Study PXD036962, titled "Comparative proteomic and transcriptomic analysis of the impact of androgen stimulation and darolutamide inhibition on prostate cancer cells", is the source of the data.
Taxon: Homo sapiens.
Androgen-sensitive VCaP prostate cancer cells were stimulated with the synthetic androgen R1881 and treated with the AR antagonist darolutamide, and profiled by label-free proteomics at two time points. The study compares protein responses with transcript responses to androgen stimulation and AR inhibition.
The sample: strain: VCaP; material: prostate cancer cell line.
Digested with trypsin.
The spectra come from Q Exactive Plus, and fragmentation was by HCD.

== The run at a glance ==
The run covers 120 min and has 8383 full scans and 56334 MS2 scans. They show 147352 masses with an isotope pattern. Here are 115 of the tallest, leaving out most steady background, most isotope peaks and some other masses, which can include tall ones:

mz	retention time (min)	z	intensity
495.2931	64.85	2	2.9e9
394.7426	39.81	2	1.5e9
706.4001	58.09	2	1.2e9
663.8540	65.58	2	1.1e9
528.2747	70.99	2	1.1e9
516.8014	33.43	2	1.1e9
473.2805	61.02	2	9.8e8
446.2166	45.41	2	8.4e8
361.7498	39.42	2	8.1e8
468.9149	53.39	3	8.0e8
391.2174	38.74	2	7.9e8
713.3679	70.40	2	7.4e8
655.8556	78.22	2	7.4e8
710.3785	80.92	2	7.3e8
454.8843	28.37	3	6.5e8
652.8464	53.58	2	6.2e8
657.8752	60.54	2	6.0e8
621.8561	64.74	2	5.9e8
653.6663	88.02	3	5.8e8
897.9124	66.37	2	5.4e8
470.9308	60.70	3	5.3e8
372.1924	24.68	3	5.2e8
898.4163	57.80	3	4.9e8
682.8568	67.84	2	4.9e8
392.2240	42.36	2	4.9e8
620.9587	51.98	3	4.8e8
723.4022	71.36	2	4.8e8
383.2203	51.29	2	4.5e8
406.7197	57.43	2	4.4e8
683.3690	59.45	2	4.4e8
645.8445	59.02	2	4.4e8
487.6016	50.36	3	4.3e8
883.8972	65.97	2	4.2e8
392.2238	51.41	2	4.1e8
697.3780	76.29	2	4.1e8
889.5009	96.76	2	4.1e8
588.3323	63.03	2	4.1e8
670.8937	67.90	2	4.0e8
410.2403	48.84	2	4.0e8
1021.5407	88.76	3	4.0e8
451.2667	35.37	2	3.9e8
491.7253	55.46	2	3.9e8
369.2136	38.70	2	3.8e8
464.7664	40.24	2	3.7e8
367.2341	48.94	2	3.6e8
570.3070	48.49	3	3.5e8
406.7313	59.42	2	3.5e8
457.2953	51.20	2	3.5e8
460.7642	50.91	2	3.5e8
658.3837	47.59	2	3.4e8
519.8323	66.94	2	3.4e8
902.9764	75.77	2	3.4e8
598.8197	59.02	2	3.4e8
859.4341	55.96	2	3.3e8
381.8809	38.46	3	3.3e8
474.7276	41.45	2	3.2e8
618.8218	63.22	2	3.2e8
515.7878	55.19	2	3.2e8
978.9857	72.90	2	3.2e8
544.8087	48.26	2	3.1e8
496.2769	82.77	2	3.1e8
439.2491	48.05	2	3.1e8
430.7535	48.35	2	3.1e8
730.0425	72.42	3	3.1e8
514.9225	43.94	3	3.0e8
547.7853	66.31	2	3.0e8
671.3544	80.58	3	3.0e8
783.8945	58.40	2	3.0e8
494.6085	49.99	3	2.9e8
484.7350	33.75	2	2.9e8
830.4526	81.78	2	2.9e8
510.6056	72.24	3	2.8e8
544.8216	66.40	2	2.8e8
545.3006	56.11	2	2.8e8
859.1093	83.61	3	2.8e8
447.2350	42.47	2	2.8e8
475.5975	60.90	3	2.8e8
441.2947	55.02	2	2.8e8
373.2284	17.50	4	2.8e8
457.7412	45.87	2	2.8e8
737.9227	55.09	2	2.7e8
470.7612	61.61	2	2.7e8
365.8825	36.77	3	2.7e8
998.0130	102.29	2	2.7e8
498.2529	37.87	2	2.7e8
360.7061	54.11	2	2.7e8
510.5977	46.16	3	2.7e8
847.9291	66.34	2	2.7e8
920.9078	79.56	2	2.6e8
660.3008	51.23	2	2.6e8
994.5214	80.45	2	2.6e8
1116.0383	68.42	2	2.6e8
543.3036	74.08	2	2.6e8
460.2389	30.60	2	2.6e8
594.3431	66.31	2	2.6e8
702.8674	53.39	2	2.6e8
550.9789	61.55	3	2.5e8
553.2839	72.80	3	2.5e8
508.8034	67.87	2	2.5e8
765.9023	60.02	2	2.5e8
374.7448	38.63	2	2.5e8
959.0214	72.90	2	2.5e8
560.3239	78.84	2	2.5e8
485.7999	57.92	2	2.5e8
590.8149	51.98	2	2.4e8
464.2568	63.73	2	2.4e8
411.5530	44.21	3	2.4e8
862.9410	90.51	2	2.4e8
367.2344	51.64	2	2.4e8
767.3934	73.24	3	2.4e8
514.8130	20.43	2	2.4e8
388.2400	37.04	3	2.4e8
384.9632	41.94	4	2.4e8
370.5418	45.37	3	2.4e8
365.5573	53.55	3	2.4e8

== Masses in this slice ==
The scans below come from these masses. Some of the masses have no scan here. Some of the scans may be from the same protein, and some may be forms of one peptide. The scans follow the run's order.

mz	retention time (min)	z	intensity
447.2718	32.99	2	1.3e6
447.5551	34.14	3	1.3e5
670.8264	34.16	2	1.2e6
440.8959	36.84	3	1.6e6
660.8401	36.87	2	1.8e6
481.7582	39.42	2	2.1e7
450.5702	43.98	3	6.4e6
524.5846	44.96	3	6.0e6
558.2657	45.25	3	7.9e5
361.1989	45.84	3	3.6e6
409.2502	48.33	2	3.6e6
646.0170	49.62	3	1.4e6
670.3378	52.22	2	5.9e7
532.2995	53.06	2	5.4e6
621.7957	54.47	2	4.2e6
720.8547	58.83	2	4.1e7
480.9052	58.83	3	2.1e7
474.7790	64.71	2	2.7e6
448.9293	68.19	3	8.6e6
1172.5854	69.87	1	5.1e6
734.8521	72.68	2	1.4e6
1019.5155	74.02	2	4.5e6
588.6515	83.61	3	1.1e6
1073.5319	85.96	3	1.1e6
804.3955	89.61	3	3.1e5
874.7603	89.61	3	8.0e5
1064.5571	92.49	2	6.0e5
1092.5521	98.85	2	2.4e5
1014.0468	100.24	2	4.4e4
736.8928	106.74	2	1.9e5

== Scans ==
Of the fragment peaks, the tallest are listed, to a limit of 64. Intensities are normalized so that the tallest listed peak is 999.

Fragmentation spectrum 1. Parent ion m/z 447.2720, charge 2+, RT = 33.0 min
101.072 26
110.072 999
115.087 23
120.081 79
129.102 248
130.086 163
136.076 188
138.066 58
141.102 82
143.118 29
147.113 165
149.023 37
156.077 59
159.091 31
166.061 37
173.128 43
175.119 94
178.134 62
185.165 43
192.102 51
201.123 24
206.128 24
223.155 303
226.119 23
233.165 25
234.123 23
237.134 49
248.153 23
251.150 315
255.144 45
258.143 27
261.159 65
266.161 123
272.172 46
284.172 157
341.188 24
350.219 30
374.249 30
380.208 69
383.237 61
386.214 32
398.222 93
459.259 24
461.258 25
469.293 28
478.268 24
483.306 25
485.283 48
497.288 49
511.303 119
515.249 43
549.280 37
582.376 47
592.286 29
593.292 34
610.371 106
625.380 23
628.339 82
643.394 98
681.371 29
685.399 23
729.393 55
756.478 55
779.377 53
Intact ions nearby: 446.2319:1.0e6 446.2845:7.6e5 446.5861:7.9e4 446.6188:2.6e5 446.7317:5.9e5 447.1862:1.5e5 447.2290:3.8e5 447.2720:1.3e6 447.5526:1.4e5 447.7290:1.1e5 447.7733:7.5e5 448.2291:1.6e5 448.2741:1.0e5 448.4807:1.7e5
Peptide: HLFIVHK [99%]
Fragment ions: 110.07 [imm(H)], 120.08 [imm(F)], 129.10 [y1-H2O], 130.09 [y1-NH3], 147.11 [y1], 223.16 [a2], 233.17 [int. LF-CO], 237.13 [int. VH], 251.15 [b2], 261.16 [int. LF], 266.16 [y2-H2O], 284.17 [y2], 350.22 [int. IVH], 380.21 [b3-H2O], 383.24 [y3], 398.22 [b3], 483.31 [a4], 497.29 [int. FIVH], 511.30 [b4], 582.38 [a5], 610.37 [b5], 643.39 [y5], 756.48 [y6]

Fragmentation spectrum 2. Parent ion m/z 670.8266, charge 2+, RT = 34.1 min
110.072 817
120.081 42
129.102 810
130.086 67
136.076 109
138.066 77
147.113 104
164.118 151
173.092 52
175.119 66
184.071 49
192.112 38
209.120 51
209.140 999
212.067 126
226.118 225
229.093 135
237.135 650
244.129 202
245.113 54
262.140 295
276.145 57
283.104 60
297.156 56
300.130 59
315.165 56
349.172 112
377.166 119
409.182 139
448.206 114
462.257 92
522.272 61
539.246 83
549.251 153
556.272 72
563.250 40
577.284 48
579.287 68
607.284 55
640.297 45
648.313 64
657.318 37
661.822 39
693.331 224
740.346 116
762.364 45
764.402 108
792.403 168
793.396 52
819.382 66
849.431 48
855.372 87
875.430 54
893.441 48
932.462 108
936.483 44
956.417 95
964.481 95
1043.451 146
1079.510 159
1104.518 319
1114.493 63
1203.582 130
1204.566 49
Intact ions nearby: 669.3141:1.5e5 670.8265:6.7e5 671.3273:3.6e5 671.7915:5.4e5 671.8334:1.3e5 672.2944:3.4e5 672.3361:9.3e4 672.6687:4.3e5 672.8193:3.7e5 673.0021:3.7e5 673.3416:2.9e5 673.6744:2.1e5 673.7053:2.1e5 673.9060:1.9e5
Peptide: HVGDLGNVTADKD [99%]
Fragment ions: 110.07 [imm(H)], 173.09 [int. TA], 209.14 [a2], 237.14 [b2], 244.13 [y2-H2O], 245.11 [y2-NH3], 262.14 [y2], 276.15 [b3-H2O], 297.16 [int. NVT-H2O], 315.17 [int. NVT], 377.17 [y3], 409.18 [b4], 448.21 [y4], 522.27 [b5], 549.25 [y5], 579.29 [b6], 648.31 [y6], 661.82 [p-H2O++], 693.33 [b7], 762.36 [y7], 764.40 [a8], 792.40 [b8], 819.38 [y8], 875.43 [b9-H2O], 893.44 [b9], 932.46 [y9], 936.48 [a10], 964.48 [b10], 1079.51 [b11], 1104.52 [y11], 1203.58 [y12]

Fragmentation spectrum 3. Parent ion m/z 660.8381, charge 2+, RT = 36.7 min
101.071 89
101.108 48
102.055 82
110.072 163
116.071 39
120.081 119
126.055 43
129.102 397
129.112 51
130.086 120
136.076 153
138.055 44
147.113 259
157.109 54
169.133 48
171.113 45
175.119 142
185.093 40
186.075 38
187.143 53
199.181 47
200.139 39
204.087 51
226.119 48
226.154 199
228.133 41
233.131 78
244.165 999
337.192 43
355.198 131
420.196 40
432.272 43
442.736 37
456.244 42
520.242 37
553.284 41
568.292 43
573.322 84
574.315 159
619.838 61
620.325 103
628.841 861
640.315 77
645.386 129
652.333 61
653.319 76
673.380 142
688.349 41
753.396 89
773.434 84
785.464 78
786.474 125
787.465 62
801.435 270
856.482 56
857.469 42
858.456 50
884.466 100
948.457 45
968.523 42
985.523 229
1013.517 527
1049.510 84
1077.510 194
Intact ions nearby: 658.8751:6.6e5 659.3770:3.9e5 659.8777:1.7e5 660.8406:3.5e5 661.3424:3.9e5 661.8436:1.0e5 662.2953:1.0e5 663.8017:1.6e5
Peptide: RGVFNVQM[Oxidation]EPK [99%]
Fragment ions: 101.07 [imm(Q)], 101.11 [imm(K)], 102.06 [imm(E)], 120.08 [imm(F)], 129.10 [y1-H2O], 129.11 [a1], 130.09 [y1-NH3], 147.11 [y1], 226.15 [y2-H2O], 244.17 [y2], 337.19 [b6++], 355.20 [y3-H2O], 456.24 [y4-CH4SO], 520.24 [y4], 574.32 [b5], 628.84 [p-CH4SO++], 645.39 [a6], 652.33 [p-NH3++], 673.38 [b6], 801.44 [b7], 884.47 [b8-CH4SO], 948.46 [b8], 1013.52 [b9-CH4SO], 1077.51 [b9]

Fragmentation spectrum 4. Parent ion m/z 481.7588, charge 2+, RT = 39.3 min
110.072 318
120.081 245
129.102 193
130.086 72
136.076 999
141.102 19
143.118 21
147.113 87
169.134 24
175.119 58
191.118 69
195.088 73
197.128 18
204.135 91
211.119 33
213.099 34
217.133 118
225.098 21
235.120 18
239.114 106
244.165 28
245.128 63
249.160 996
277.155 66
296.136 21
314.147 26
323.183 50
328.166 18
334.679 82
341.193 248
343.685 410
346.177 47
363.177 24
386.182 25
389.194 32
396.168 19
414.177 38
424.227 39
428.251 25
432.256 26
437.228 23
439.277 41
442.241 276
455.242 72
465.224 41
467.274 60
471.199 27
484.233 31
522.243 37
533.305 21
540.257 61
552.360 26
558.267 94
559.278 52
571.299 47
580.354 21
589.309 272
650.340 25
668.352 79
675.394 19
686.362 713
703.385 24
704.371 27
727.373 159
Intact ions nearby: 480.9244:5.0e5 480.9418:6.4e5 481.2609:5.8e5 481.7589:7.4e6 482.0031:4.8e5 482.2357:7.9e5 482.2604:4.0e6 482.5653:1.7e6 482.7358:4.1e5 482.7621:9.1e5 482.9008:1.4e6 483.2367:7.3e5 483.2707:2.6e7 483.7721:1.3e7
Peptide: YIPFTHGK [99%]
Fragment ions: 110.07 [imm(H)], 120.08 [imm(F)], 129.10 [y1-H2O], 130.09 [y1-NH3], 136.08 [imm(Y)], 147.11 [y1], 195.09 [int. HG], 204.14 [y2], 211.12 [int. TH-CO], 217.13 [int. PF-CO], 239.11 [int. TH], 245.13 [int. PF], 249.16 [a2], 277.16 [b2], 296.14 [int. THG], 323.18 [y3-H2O], 328.17 [int. PFT-H2O], 334.68 [y6-H2O++], 341.19 [y3], 343.69 [y6++], 346.18 [int. PFT], 386.18 [int. FTH], 424.23 [y4-H2O], 442.24 [y4], 540.26 [int. PFTHG], 571.30 [y5-H2O], 589.31 [y5], 668.35 [y6-H2O], 686.36 [y6]

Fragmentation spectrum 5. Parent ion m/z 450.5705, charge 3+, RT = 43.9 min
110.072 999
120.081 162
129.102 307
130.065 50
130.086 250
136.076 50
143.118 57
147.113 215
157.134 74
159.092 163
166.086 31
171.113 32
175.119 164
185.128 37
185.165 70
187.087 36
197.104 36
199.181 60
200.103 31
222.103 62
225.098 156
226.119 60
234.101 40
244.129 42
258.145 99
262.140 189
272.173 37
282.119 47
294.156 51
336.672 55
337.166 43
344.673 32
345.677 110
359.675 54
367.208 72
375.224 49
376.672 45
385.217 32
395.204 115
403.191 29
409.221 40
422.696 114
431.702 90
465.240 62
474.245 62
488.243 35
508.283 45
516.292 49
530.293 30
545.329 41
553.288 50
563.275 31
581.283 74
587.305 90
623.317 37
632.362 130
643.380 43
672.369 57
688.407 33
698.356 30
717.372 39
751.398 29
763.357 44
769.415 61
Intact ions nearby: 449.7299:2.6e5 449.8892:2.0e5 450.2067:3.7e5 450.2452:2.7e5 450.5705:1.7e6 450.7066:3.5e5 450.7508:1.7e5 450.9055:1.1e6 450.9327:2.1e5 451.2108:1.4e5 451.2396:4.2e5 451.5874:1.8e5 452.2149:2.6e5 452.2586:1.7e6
Peptide: HSGLWHSGLIDK [99%]
Fragment ions: 110.07 [imm(H)], 129.10 [y1-H2O], 130.09 [y1-NH3], 143.12 [int. GL-CO], 147.11 [y1], 159.09 [imm(W)], 171.11 [int. GL], 197.10 [a2], 225.10 [b2], 244.13 [y2-H2O], 258.15 [int. SGL], 262.14 [y2], 282.12 [b3], 359.68 [b6++], 367.21 [a4], 375.22 [y3], 385.22 [y7++], 395.20 [b4], 403.19 [b7++], 422.70 [b8-H2O++], 431.70 [b8++], 488.24 [b9++], 545.33 [y5], 553.29 [a5], 563.28 [b5-H2O], 581.28 [b5], 632.36 [y6], 769.42 [y7]

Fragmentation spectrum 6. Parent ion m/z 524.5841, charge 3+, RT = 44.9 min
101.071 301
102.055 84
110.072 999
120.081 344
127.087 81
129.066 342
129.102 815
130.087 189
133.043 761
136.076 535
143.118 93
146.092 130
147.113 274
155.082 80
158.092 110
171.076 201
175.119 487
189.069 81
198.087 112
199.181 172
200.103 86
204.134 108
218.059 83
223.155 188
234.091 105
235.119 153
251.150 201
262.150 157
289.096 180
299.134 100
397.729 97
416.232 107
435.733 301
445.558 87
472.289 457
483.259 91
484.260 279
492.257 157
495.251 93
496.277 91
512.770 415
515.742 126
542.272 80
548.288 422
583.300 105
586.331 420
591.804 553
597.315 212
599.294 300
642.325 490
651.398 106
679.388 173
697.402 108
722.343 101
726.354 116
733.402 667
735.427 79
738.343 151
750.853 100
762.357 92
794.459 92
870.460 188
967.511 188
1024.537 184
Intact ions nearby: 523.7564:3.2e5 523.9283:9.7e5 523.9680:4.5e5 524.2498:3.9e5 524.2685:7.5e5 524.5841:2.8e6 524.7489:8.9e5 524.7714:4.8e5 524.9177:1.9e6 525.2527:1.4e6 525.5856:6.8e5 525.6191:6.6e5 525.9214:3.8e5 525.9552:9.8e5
Peptide: AGC[Carbamidomethyl]TSAGPHFNPLSR [99%]
Fragment ions: 101.07 [a2], 110.07 [imm(H)], 120.08 [imm(F)], 127.09 [int. GP-CO], 129.07 [b2], 133.04 [imm(C(cam))], 155.08 [int. GP], 158.09 [y1-NH3], 175.12 [y1], 218.06 [int. GC[Carbamidomethyl]], 235.12 [int. PH], 262.15 [y2], 289.10 [b3], 435.73 [y7++], 472.29 [y4], 484.26 [y8++], 512.77 [y9++], 548.29 [y10++], 586.33 [y5], 591.80 [y11++], 642.33 [y12++], 722.34 [y13++], 733.40 [y6], 750.85 [y14++], 870.46 [y7], 967.51 [y8], 1024.54 [y9]

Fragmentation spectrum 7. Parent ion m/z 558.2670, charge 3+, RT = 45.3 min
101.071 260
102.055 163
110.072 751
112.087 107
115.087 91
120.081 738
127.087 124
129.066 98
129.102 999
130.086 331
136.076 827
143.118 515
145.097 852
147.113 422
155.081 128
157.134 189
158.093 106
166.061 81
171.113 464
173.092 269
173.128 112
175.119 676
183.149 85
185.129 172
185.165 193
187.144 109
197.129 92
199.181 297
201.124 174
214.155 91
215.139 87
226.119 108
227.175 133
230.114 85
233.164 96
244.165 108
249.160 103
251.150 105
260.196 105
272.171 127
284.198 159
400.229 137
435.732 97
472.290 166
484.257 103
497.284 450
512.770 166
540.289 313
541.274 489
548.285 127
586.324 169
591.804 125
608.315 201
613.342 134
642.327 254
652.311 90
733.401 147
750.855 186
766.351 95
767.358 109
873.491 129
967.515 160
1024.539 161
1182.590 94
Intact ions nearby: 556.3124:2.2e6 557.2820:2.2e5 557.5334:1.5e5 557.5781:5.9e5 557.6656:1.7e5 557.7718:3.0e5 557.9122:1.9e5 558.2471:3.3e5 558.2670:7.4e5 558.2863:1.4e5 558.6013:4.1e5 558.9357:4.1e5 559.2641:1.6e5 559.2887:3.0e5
Against scan 6, the neutral mass is about 101.05 Da heavier. The peaks in common include that scan's y8, y8++, y9, y9++, y10++, y11++, y12++ and y14++. Moved by the same mass: scan 6's b2 to 230.11 (b3 here).
Peptide: TAGC[Carbamidomethyl]TSAGPHFNPLSR [99%]
Fragment ions: 110.07 [imm(H)], 112.09 [imm(R-NH3)], 120.08 [imm(F)], 145.10 [a2], 155.08 [b2-H2O], 158.09 [y1-NH3], 173.09 [b2], 175.12 [y1], 226.12 [int. AGP], 230.11 [b3], 435.73 [y7++], 472.29 [y4], 484.26 [y8++], 512.77 [y9++], 548.29 [y10++], 586.32 [y5], 591.80 [y11++], 642.33 [y12++], 733.40 [y6], 750.86 [y14++], 967.52 [y8], 1024.54 [y9], 1182.59 [y11]

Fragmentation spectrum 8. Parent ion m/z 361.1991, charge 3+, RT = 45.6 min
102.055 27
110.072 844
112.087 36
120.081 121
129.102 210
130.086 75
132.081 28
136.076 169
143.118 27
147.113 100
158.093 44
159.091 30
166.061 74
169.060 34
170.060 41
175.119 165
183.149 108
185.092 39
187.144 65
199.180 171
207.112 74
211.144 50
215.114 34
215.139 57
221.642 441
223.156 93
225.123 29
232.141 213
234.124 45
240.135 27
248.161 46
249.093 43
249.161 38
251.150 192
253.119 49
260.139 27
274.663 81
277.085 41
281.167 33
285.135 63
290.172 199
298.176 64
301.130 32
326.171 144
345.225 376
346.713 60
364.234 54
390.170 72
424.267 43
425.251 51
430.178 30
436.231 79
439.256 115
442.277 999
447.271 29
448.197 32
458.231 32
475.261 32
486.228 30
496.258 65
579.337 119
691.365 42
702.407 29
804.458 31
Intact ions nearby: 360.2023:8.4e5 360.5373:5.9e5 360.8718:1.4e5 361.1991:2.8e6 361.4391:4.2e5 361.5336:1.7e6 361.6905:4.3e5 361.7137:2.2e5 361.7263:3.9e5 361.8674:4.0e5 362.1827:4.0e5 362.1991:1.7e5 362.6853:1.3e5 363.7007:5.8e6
Peptide: M[Oxidation]ELLHPLGR [99%]
Fragment ions: 102.06 [imm(E)], 110.07 [imm(H)], 112.09 [imm(R-NH3)], 158.09 [y1-NH3], 175.12 [y1], 183.15 [int. PL-CO], 211.14 [int. PL], 215.11 [y2-NH3], 221.64 [y4++], 223.16 [int. LH-CO], 232.14 [y2], 249.09 [a2], 251.15 [int. LH], 277.09 [b2], 290.17 [y5++], 326.17 [b3-CH4SO], 345.23 [y3], 346.71 [y6++], 364.23 [int. LLH], 390.17 [b3], 424.27 [y4-H2O], 425.25 [y4-NH3], 439.26 [b4-CH4SO], 442.28 [y4], 579.34 [y5]

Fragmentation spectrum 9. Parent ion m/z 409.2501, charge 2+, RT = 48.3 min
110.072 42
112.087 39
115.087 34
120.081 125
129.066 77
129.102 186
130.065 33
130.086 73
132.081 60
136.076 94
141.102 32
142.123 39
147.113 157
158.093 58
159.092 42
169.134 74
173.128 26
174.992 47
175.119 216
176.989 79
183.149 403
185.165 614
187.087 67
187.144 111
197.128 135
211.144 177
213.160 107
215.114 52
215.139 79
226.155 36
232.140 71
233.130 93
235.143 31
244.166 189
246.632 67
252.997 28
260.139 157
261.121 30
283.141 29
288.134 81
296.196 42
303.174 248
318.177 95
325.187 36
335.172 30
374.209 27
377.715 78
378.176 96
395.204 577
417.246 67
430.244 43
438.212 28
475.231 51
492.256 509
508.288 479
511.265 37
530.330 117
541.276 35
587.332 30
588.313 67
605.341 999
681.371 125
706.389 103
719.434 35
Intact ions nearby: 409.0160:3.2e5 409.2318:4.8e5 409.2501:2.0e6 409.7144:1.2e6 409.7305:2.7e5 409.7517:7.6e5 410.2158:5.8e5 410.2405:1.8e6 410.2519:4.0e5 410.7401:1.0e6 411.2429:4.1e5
Peptide: VIPLYGR [99%]
Fragment ions: 112.09 [imm(R-NH3)], 136.08 [imm(Y)], 158.09 [y1-NH3], 175.12 [y1], 183.15 [int. IP-CO], 185.17 [a2], 211.14 [int. IP], 213.16 [b2], 215.11 [y2-NH3], 232.14 [y2], 303.17 [y5++], 374.21 [int. PLY], 378.18 [y3-NH3], 395.20 [y3], 508.29 [y4], 588.31 [y5-NH3], 605.34 [y5]

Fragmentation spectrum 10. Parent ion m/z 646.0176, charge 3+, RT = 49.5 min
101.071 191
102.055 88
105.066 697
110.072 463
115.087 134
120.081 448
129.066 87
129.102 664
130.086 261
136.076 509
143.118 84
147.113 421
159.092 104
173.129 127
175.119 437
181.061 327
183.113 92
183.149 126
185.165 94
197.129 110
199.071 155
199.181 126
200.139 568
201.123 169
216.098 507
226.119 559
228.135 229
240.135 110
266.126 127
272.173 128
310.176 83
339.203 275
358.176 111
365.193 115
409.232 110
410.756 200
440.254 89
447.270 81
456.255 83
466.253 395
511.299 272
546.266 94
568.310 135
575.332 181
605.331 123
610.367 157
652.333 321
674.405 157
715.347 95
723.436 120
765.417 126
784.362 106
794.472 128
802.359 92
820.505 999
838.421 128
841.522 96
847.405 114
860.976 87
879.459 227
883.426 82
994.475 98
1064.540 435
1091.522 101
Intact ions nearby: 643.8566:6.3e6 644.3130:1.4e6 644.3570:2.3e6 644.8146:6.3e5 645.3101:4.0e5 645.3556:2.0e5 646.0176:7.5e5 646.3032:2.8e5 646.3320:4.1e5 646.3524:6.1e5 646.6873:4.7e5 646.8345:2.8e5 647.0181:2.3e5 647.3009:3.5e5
Peptide: SQPQLTQM[Oxidation]SVPLVHQVK [90%]
Fragment ions: 101.07 [imm(Q)], 110.07 [imm(H)], 129.10 [y1-H2O], 130.09 [y1-NH3], 147.11 [y1], 199.07 [b2-NH3], 216.10 [b2], 339.20 [int. PQL], 365.19 [int. VHQ], 410.76 [y7++], 440.25 [int. PQLT], 447.27 [int. PLVH], 511.30 [y4], 568.31 [int. PQLTQ], 575.33 [int. PLVHQ], 610.37 [y5], 715.35 [int. PQLTQM[Oxidation]], 820.51 [y7], 860.98 [y15++]

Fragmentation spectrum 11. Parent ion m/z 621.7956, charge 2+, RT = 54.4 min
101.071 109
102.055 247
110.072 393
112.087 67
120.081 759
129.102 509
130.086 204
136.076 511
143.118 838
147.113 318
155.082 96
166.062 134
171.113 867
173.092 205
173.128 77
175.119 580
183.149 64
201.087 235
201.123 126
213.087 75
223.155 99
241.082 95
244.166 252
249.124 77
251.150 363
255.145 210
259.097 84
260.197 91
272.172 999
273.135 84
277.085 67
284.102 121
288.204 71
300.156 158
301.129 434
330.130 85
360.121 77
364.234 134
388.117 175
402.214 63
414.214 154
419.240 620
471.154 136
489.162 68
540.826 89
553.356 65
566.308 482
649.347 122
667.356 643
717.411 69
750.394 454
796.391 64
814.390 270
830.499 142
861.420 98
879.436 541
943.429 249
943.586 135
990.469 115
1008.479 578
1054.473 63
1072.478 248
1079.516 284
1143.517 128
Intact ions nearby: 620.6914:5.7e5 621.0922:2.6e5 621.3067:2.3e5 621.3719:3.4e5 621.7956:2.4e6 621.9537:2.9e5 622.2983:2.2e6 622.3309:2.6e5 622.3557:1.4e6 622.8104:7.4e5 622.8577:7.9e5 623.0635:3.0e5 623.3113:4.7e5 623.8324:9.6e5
Peptide: VAEEM[Oxidation]TFFPR [99%]
Fragment ions: 102.06 [imm(E)], 112.09 [imm(R-NH3)], 120.08 [imm(F)], 143.12 [a2], 171.11 [b2], 173.09 [int. AE-CO], 175.12 [y1], 201.09 [int. AE], 249.12 [int. TF], 255.15 [y2-NH3], 272.17 [y2], 277.09 [int. EM[Oxidation]], 300.16 [b3], 330.13 [int. AEE], 402.21 [y3-NH3], 419.24 [y3], 566.31 [y4], 649.35 [y5-H2O], 667.36 [y5], 750.39 [y6-CH4SO], 814.39 [y6], 879.44 [y7-CH4SO], 943.43 [y7], 1008.48 [y8-CH4SO], 1054.47 [y8-H2O], 1072.48 [y8], 1079.52 [y9-CH4SO], 1143.52 [y9]

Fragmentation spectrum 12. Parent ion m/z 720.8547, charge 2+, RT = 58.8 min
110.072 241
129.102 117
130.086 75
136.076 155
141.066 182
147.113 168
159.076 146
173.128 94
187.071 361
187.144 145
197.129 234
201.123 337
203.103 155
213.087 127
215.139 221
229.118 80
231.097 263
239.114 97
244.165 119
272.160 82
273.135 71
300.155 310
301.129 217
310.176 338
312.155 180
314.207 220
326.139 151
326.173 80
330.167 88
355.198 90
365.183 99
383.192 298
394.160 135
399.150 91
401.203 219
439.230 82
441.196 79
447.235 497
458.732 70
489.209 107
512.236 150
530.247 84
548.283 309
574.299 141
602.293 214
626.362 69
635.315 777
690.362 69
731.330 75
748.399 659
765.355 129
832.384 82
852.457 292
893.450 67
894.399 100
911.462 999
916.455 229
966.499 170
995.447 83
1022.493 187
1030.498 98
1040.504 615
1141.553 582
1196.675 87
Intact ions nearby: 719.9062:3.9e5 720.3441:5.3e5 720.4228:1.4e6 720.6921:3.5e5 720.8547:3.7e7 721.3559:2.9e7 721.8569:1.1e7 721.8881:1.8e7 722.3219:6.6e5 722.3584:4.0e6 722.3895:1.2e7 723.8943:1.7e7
Peptide: ADLTEYLSTHYK [99%]
Fragment ions: 110.07 [imm(H)], 129.10 [y1-H2O], 130.09 [y1-NH3], 136.08 [imm(Y)], 147.11 [y1], 159.08 [a2], 173.13 [int. LS-CO], 187.07 [b2], 187.14 [int. LT-CO], 197.13 [int. LT-H2O], 201.12 [int. LS], 203.10 [int. TE-CO], 213.09 [int. TE-H2O], 215.14 [int. LT], 229.12 [int. DL], 231.10 [int. TE], 239.11 [int. TH], 272.16 [a3], 273.14 [int. HY-CO], 300.16 [b3], 301.13 [int. HY], 310.18 [y2], 312.16 [int. DLT-H2O], 330.17 [int. DLT], 383.19 [b4-H2O], 394.16 [int. TEY], 401.20 [b4], 439.23 [int. LSTH], 447.24 [y3], 489.21 [int. STHY], 512.24 [b5-H2O], 530.25 [b5], 548.28 [y4], 635.32 [y5], 748.40 [y6], 893.45 [y7-H2O], 911.46 [y7], 1022.49 [y8-H2O], 1040.50 [y8], 1141.55 [y9]

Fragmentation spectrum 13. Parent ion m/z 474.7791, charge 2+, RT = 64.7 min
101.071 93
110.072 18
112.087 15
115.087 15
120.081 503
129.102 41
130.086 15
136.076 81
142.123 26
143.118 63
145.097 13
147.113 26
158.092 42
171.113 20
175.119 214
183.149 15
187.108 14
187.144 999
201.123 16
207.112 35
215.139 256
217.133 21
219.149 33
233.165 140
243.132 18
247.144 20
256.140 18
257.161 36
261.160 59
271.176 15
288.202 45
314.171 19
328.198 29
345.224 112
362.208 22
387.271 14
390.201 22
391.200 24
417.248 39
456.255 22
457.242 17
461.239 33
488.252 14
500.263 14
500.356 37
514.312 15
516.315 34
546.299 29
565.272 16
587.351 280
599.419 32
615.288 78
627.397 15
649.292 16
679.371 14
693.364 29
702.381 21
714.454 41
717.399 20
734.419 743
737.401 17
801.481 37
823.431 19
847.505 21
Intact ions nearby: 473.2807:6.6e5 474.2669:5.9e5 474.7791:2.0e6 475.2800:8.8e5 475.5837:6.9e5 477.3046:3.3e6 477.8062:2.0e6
Peptide: TLFLEAVR [99%]
Fragment ions: 112.09 [imm(R-NH3)], 120.08 [imm(F)], 143.12 [int. AV-CO], 158.09 [y1-NH3], 171.11 [int. AV], 175.12 [y1], 187.14 [a2], 215.14 [b2], 233.17 [int. LF-CO], 243.13 [int. LE], 257.16 [y2-NH3], 261.16 [int. LF], 314.17 [int. LEA], 328.20 [y3-NH3], 345.22 [y3], 362.21 [b3], 390.20 [int. FLE], 456.26 [y4-H2O], 457.24 [y4-NH3], 461.24 [int. FLEA], 587.35 [y5], 717.40 [y6-NH3], 734.42 [y6], 847.51 [y7]

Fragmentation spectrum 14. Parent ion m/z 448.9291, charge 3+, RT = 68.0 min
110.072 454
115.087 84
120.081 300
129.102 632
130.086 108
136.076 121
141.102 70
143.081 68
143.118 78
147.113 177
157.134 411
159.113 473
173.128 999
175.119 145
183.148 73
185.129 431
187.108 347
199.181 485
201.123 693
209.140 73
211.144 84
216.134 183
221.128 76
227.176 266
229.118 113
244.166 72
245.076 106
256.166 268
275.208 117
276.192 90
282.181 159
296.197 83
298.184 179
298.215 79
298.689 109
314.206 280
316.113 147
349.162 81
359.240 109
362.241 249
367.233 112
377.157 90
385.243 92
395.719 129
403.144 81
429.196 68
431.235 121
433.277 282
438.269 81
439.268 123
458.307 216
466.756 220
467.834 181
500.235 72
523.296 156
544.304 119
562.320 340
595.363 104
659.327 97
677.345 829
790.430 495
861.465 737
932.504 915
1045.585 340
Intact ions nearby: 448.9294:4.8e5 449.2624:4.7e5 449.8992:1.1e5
Peptide: VSILAAIDEASKK [99%]
Fragment ions: 115.09 [int. AA-CO], 129.10 [y1-H2O], 130.09 [y1-NH3], 143.08 [int. AA], 147.11 [y1], 157.13 [int. LA-CO], 159.11 [a2], 173.13 [int. SI-CO], 185.13 [int. LA], 187.11 [b2], 199.18 [int. IL-CO], 201.12 [int. SI], 216.13 [int. SK], 227.18 [int. IL], 229.12 [int. ID], 245.08 [int. DE], 256.17 [int. LAA], 275.21 [y2], 282.18 [b3-H2O], 296.20 [int. SIL-H2O], 314.21 [int. SIL], 316.11 [int. DEA], 362.24 [y3], 385.24 [int. SILA], 395.72 [y7++], 403.14 [int. DEAS], 429.20 [int. AIDE], 431.24 [y8++], 433.28 [y4], 466.76 [y9++], 523.30 [y10++], 544.30 [y5-H2O], 562.32 [y5], 677.35 [y6], 790.43 [y7], 861.47 [y8], 932.50 [y9], 1045.59 [y10]

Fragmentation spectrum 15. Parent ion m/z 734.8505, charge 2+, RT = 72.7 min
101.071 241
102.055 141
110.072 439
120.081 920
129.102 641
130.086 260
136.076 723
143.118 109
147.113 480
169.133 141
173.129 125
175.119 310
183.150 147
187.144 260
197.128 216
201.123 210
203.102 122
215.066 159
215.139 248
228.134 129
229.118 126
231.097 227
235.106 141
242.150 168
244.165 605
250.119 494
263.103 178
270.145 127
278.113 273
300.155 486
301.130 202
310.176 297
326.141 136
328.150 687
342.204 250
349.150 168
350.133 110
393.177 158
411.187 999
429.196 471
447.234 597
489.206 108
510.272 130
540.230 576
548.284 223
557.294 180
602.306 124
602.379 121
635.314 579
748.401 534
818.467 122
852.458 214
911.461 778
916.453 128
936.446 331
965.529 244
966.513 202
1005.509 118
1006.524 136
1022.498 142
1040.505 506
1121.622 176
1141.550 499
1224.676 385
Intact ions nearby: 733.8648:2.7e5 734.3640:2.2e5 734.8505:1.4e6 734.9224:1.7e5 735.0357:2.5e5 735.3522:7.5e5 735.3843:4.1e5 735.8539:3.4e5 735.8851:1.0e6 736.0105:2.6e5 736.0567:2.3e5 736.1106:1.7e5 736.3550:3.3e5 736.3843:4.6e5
Relative to scan 12, this peptide measures about 27.99 Da heavier. The peaks in common include scan 12's y2, y3, y4, y5, y6, y7, y8 and y9. Moved by the same mass: scan 12's b2 to 215.07, b3 to 328.15, b4 to 429.20.
Peptide: [Formyl]-ADLTEYLSTHYK [90%]
Fragment ions: 102.06 [imm(E)], 110.07 [imm(H)], 129.10 [y1-H2O], 130.09 [y1-NH3], 136.08 [imm(Y)], 147.11 [y1], 173.13 [int. LS-CO], 187.14 [int. LT-CO], 197.13 [int. LT-H2O], 201.12 [int. LS], 203.10 [int. TE-CO], 215.07 [b2], 215.14 [int. LT], 229.12 [int. DL], 231.10 [int. TE], 300.16 [a3], 301.13 [int. HY], 310.18 [y2], 328.15 [b3], 411.19 [b4-H2O], 429.20 [b4], 447.23 [y3], 489.21 [int. STHY], 540.23 [b5-H2O], 548.28 [y4], 635.31 [y5], 748.40 [y6], 911.46 [y7], 1022.50 [y8-H2O], 1040.51 [y8], 1141.55 [y9]

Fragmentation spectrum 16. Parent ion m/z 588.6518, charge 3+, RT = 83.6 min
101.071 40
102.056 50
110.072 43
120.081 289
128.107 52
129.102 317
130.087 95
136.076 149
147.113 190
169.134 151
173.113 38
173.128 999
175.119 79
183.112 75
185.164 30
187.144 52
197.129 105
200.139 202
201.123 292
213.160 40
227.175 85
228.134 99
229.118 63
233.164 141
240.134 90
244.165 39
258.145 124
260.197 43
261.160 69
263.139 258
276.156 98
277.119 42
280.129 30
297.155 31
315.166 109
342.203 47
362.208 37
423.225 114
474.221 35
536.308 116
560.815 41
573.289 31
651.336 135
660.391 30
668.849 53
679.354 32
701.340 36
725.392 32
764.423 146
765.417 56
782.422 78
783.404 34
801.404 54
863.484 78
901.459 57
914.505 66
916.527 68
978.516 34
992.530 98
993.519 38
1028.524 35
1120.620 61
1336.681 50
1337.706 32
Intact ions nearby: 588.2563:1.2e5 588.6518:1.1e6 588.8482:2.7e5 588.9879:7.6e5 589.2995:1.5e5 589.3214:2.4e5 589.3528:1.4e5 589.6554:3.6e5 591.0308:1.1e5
Peptide: SLNLSEKEVLDLFEK [99%]
Fragment ions: 102.06 [imm(E)], 120.08 [imm(F)], 129.10 [y1-H2O], 130.09 [y1-NH3], 147.11 [y1], 173.13 [a2], 183.11 [b2-H2O], 185.16 [int. VL-CO], 200.14 [int. LN-CO], 201.12 [b2], 213.16 [int. VL], 228.13 [int. LN], 229.12 [int. EV], 233.16 [int. LF-CO], 258.15 [y2-H2O], 261.16 [int. LF], 276.16 [y2], 277.12 [int. FE], 297.16 [b3-H2O], 315.17 [b3], 342.20 [int. EVL], 423.23 [y3], 474.22 [int. SEKE], 536.31 [y4], 560.82 [y9++], 651.34 [y5], 668.85 [y11++], 725.39 [y12++], 764.42 [y6], 782.42 [y13++], 863.48 [y7], 901.46 [b8], 992.53 [y8], 1120.62 [y9], 1336.68 [y11]

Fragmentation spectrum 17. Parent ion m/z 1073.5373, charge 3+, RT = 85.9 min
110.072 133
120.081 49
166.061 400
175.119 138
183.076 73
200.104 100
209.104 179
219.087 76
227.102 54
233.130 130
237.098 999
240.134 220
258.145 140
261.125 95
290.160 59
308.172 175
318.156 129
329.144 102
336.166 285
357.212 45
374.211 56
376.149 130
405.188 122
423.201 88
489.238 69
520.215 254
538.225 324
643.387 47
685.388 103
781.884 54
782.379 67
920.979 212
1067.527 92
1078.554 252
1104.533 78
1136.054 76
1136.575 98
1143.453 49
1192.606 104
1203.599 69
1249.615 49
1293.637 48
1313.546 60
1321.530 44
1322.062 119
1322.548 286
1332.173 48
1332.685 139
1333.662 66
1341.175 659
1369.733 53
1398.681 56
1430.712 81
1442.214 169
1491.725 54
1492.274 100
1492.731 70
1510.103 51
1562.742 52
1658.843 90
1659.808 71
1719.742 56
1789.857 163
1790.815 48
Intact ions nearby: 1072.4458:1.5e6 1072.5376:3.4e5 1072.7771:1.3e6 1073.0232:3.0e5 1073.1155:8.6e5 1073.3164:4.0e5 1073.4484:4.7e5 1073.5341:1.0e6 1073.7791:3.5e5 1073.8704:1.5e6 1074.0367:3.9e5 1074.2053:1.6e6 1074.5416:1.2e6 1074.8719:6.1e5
Peptide: [Formyl]-HAVSDPSILDSLDLNEDEREVLINNINR [40%]
Fragment ions: 110.07 [imm(H)], 166.06 [b1], 175.12 [y1], 209.10 [a2], 219.09 [b2-H2O], 237.10 [b2], 240.13 [int. AVS-H2O], 258.15 [int. AVS], 308.17 [a3], 318.16 [b3-H2O], 336.17 [b3], 405.19 [b4-H2O], 423.20 [b4], 520.22 [b5-H2O], 538.23 [b5], 685.39 [y11++], 920.98 [y15++], 1067.53 [p-H2O+++], 1078.55 [y18++], 1136.05 [y19++], 1192.61 [y20++], 1332.17 [y23-H2O++], 1332.69 [y23-NH3++], 1341.18 [y23++], 1369.73 [y11], 1398.68 [y24++], 1442.21 [y25++], 1491.73 [b14], 1492.73 [b14 iso1]

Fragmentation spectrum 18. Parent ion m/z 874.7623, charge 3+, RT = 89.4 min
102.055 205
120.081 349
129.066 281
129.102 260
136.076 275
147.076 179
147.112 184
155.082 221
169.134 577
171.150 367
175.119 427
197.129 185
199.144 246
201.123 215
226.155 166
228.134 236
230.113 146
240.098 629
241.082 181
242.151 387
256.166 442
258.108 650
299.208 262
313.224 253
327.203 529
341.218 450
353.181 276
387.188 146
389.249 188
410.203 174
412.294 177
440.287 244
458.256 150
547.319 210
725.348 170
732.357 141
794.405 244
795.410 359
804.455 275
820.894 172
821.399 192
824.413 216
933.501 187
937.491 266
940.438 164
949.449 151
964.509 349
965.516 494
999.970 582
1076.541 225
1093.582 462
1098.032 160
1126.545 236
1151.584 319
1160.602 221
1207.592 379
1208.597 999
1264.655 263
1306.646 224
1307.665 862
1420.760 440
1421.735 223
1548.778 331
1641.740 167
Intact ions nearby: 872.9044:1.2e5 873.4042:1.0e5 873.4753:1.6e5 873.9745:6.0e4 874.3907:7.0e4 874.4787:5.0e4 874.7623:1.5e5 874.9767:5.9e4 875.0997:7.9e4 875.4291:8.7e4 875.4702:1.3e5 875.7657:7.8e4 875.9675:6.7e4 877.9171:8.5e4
Peptide: EQLGPVTQEFW[Dioxidation]DNLEKETASLR [35%]
Fragment ions: 102.06 [a1], 120.08 [imm(F)], 175.12 [y1], 230.11 [a2], 240.10 [b2-H2O], 241.08 [b2-NH3], 258.11 [b2], 353.18 [b3-H2O], 387.19 [int. EKE], 410.20 [b4-H2O], 547.32 [y5], 804.46 [y7], 820.89 [y13++], 821.40 [y13++ iso1], 933.50 [y8], 940.44 [y15-H2O++], 949.45 [y15++], 999.97 [y16++], 1098.03 [y18++], 1126.55 [y19++]

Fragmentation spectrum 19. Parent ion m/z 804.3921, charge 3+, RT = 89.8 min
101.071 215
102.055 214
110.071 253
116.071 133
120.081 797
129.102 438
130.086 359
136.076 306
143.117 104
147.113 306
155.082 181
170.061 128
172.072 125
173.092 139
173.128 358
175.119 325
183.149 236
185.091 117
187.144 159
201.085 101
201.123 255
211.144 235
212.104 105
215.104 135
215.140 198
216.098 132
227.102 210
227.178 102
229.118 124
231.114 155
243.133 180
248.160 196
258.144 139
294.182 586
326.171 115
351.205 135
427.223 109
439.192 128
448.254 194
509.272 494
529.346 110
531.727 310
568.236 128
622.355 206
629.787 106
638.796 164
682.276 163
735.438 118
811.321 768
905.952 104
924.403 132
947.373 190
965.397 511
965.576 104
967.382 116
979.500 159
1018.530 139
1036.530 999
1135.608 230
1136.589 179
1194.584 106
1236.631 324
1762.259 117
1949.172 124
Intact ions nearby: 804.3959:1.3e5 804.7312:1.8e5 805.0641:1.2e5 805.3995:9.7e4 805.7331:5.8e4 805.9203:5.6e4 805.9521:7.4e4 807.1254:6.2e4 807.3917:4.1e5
Peptide: AETHENEPGPLTVGDELLSQFK [90%]
Fragment ions: 101.07 [imm(Q)], 102.06 [imm(E)], 110.07 [imm(H)], 120.08 [imm(F)], 129.10 [y1-H2O], 130.09 [y1-NH3], 147.11 [y1], 155.08 [int. PG], 173.09 [a2], 173.13 [int. TV-CO], 183.15 [int. PL-CO], 187.14 [int. LT-CO], 201.09 [b2], 201.12 [int. TV], 211.14 [int. PL], 215.14 [int. LT], 216.10 [int. SQ], 227.10 [int. EP], 227.18 [int. LL], 243.13 [int. EL], 258.14 [int. TVG], 294.18 [y2], 439.19 [b4], 509.27 [y4], 531.73 [b10++], 568.24 [b5], 622.36 [y5], 629.79 [b12-H2O++], 638.80 [b12++], 682.28 [b6], 735.44 [y6], 811.32 [b7], 947.37 [b9-H2O], 965.40 [b9], 979.50 [y8], 1018.53 [y9-H2O], 1036.53 [y9], 1135.61 [y10], 1236.63 [y11]

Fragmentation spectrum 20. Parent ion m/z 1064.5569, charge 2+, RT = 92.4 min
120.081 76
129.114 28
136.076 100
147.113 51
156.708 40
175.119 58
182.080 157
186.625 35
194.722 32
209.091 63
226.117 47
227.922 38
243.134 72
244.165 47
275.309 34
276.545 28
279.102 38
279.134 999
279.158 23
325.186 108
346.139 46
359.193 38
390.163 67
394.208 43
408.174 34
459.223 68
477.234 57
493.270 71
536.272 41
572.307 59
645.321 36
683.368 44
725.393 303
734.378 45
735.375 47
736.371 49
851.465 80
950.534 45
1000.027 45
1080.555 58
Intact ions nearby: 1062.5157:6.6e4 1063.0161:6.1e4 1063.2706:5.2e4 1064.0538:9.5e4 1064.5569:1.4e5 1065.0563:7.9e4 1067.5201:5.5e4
Peptide: no reliable match

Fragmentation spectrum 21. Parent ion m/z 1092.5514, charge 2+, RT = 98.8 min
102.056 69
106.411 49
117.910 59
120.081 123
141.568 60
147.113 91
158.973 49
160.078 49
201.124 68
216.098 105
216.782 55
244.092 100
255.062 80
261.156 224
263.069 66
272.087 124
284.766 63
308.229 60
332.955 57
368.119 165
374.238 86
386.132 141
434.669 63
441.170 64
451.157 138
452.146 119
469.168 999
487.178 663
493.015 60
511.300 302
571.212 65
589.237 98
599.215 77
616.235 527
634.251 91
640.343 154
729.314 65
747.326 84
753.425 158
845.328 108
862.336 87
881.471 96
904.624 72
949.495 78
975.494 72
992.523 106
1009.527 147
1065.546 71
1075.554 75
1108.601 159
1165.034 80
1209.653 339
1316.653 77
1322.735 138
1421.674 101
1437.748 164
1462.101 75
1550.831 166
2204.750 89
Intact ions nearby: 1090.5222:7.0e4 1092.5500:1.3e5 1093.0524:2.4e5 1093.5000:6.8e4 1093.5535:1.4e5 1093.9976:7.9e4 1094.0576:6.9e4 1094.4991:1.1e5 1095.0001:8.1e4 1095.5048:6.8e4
Peptide: [Formyl]-NENTFLDLTVQQIEHLNK [90%]
Fragment ions: 102.06 [imm(E)], 120.08 [imm(F)], 147.11 [y1], 201.12 [int. TV], 216.10 [int. NT], 244.09 [a2], 255.06 [b2-NH3], 261.16 [y2], 272.09 [b2], 368.12 [b3-H2O], 374.24 [y3], 386.13 [b3], 469.17 [b4-H2O], 487.18 [b4], 511.30 [y4], 616.24 [b5-H2O], 634.25 [b5], 640.34 [y5], 729.31 [b6-H2O], 747.33 [b6], 753.43 [y6], 845.33 [b7-NH3], 881.47 [y7], 992.52 [y8-NH3], 1009.53 [y8], 1108.60 [y9], 1209.65 [y10], 1322.74 [y11], 1437.75 [y12], 1550.83 [y13]

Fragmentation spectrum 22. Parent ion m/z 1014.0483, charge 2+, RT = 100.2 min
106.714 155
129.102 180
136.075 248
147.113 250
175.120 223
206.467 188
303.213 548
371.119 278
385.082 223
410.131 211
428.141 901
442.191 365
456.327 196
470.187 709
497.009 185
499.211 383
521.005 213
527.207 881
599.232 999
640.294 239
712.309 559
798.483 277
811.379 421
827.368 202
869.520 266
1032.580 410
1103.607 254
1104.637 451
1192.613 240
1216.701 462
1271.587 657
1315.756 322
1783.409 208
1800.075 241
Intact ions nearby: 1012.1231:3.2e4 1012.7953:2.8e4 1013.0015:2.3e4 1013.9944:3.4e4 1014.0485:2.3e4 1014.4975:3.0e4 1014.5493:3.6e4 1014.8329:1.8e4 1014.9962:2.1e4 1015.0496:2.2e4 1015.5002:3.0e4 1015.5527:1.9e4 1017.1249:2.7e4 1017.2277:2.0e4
Peptide: [Gln->pyro-Glu]-QSGDVELVLAYAAPVLDKR [99%]
Fragment ions: 136.08 [imm(Y)], 175.12 [y1], 303.21 [y2], 371.12 [b4], 442.19 [a5], 470.19 [b5], 599.23 [b6], 712.31 [b7], 798.48 [y7], 811.38 [b8], 869.52 [y8], 1032.58 [y9], 1103.61 [y10], 1216.70 [y11], 1315.76 [y12]

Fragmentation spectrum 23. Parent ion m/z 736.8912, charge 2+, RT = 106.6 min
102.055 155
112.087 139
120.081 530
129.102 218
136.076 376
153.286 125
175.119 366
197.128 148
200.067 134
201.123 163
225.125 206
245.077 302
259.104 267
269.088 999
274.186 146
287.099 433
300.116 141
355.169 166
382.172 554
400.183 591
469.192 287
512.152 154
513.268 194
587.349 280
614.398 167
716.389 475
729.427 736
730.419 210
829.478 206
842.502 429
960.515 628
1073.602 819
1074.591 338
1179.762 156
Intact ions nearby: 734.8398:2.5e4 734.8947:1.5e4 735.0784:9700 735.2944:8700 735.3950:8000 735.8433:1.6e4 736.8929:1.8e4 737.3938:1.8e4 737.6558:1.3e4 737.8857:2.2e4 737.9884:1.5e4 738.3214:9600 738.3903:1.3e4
Peptide: [Formyl]-GNSIIMLEALERV [90%]
Fragment ions: 102.06 [imm(E)], 112.09 [imm(R-NH3)], 200.07 [b2], 201.12 [int. SI], 259.10 [a3], 269.09 [b3-H2O], 274.19 [y2], 287.10 [b3], 382.17 [b4-H2O], 400.18 [b4], 513.27 [b5], 587.35 [y5], 716.39 [y6], 829.48 [y7], 960.52 [y8], 1073.60 [y9]

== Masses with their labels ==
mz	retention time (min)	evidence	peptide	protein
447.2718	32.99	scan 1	HLFIVHK	ZNF592 (or a close relative)
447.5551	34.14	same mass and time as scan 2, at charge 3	HVGDLGNVTADKD	SOD1
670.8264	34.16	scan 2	HVGDLGNVTADKD	SOD1
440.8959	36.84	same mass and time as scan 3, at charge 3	RGVFNVQM[Oxidation]EPK	EIF2S1
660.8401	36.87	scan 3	RGVFNVQM[Oxidation]EPK	EIF2S1
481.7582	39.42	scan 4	YIPFTHGK	RER1
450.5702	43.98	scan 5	HSGLWHSGLIDK	TOR1B
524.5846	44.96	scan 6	AGC[Carbamidomethyl]TSAGPHFNPLSR	SOD1
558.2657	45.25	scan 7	TAGC[Carbamidomethyl]TSAGPHFNPLSR	SOD1
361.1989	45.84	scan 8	M[Oxidation]ELLHPLGR	MCEE
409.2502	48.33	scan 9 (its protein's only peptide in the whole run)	VIPLYGR	RNF185 (rests on one peptide)
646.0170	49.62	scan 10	SQPQLTQM[Oxidation]SVPLVHQVK	ZNF592
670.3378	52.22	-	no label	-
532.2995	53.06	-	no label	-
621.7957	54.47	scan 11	VAEEM[Oxidation]TFFPR	TOR1B
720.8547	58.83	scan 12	ADLTEYLSTHYK	UQCRC1
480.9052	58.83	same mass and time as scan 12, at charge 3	ADLTEYLSTHYK	UQCRC1
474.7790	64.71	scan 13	TLFLEAVR	DIAPH2
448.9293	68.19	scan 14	VSILAAIDEASKK	APOA1 of Bos taurus, a contaminant
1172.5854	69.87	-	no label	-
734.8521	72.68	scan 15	[Formyl]-ADLTEYLSTHYK	UQCRC1
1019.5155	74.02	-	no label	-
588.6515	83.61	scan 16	SLNLSEKEVLDLFEK	DIAPH2
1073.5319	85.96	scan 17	[Formyl]-HAVSDPSILDSLDLNEDEREVLINNINR (only a guess)	EIF2S1, if the peptide is right
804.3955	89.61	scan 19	AETHENEPGPLTVGDELLSQFK	CHD1
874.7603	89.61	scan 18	EQLGPVTQEFW[Dioxidation]DNLEKETASLR (only a guess)	APOA1 of Bos taurus, a contaminant, if the peptide is right
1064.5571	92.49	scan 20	no label	-
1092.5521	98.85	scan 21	[Formyl]-NENTFLDLTVQQIEHLNK	UGP2
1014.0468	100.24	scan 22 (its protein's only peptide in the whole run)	[Gln->pyro-Glu]-QSGDVELVLAYAAPVLDKR	ADAT3 (rests on one peptide)
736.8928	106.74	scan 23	[Formyl]-GNSIIMLEALERV	SNRPGP15 (or a close relative)

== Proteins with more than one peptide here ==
- Scans 1 and 10: 2 peptides of Zinc finger protein 592 (ZNF592, Q92610). These scans cover residues 529-545 and 1171-1177 of its 1267 residues. 1 of the peptides could also come from a close relative.
- Scans 2, 6 and 7: 3 peptides of Superoxide dismutase [Cu-Zn] (SOD1, P00441). These scans cover residues 55-70 and 81-93 of its 154 residues.
- Scans 5 and 11: 2 peptides of Torsin-1B (TOR1B, O14657). These scans cover residues 256-267 and 307-316 of its 336 residues.
- Scans 13 and 16: 2 peptides of Protein diaphanous homolog 2 (DIAPH2, O60879). These scans cover residues 98-112 and 1000-1007 of its 1101 residues.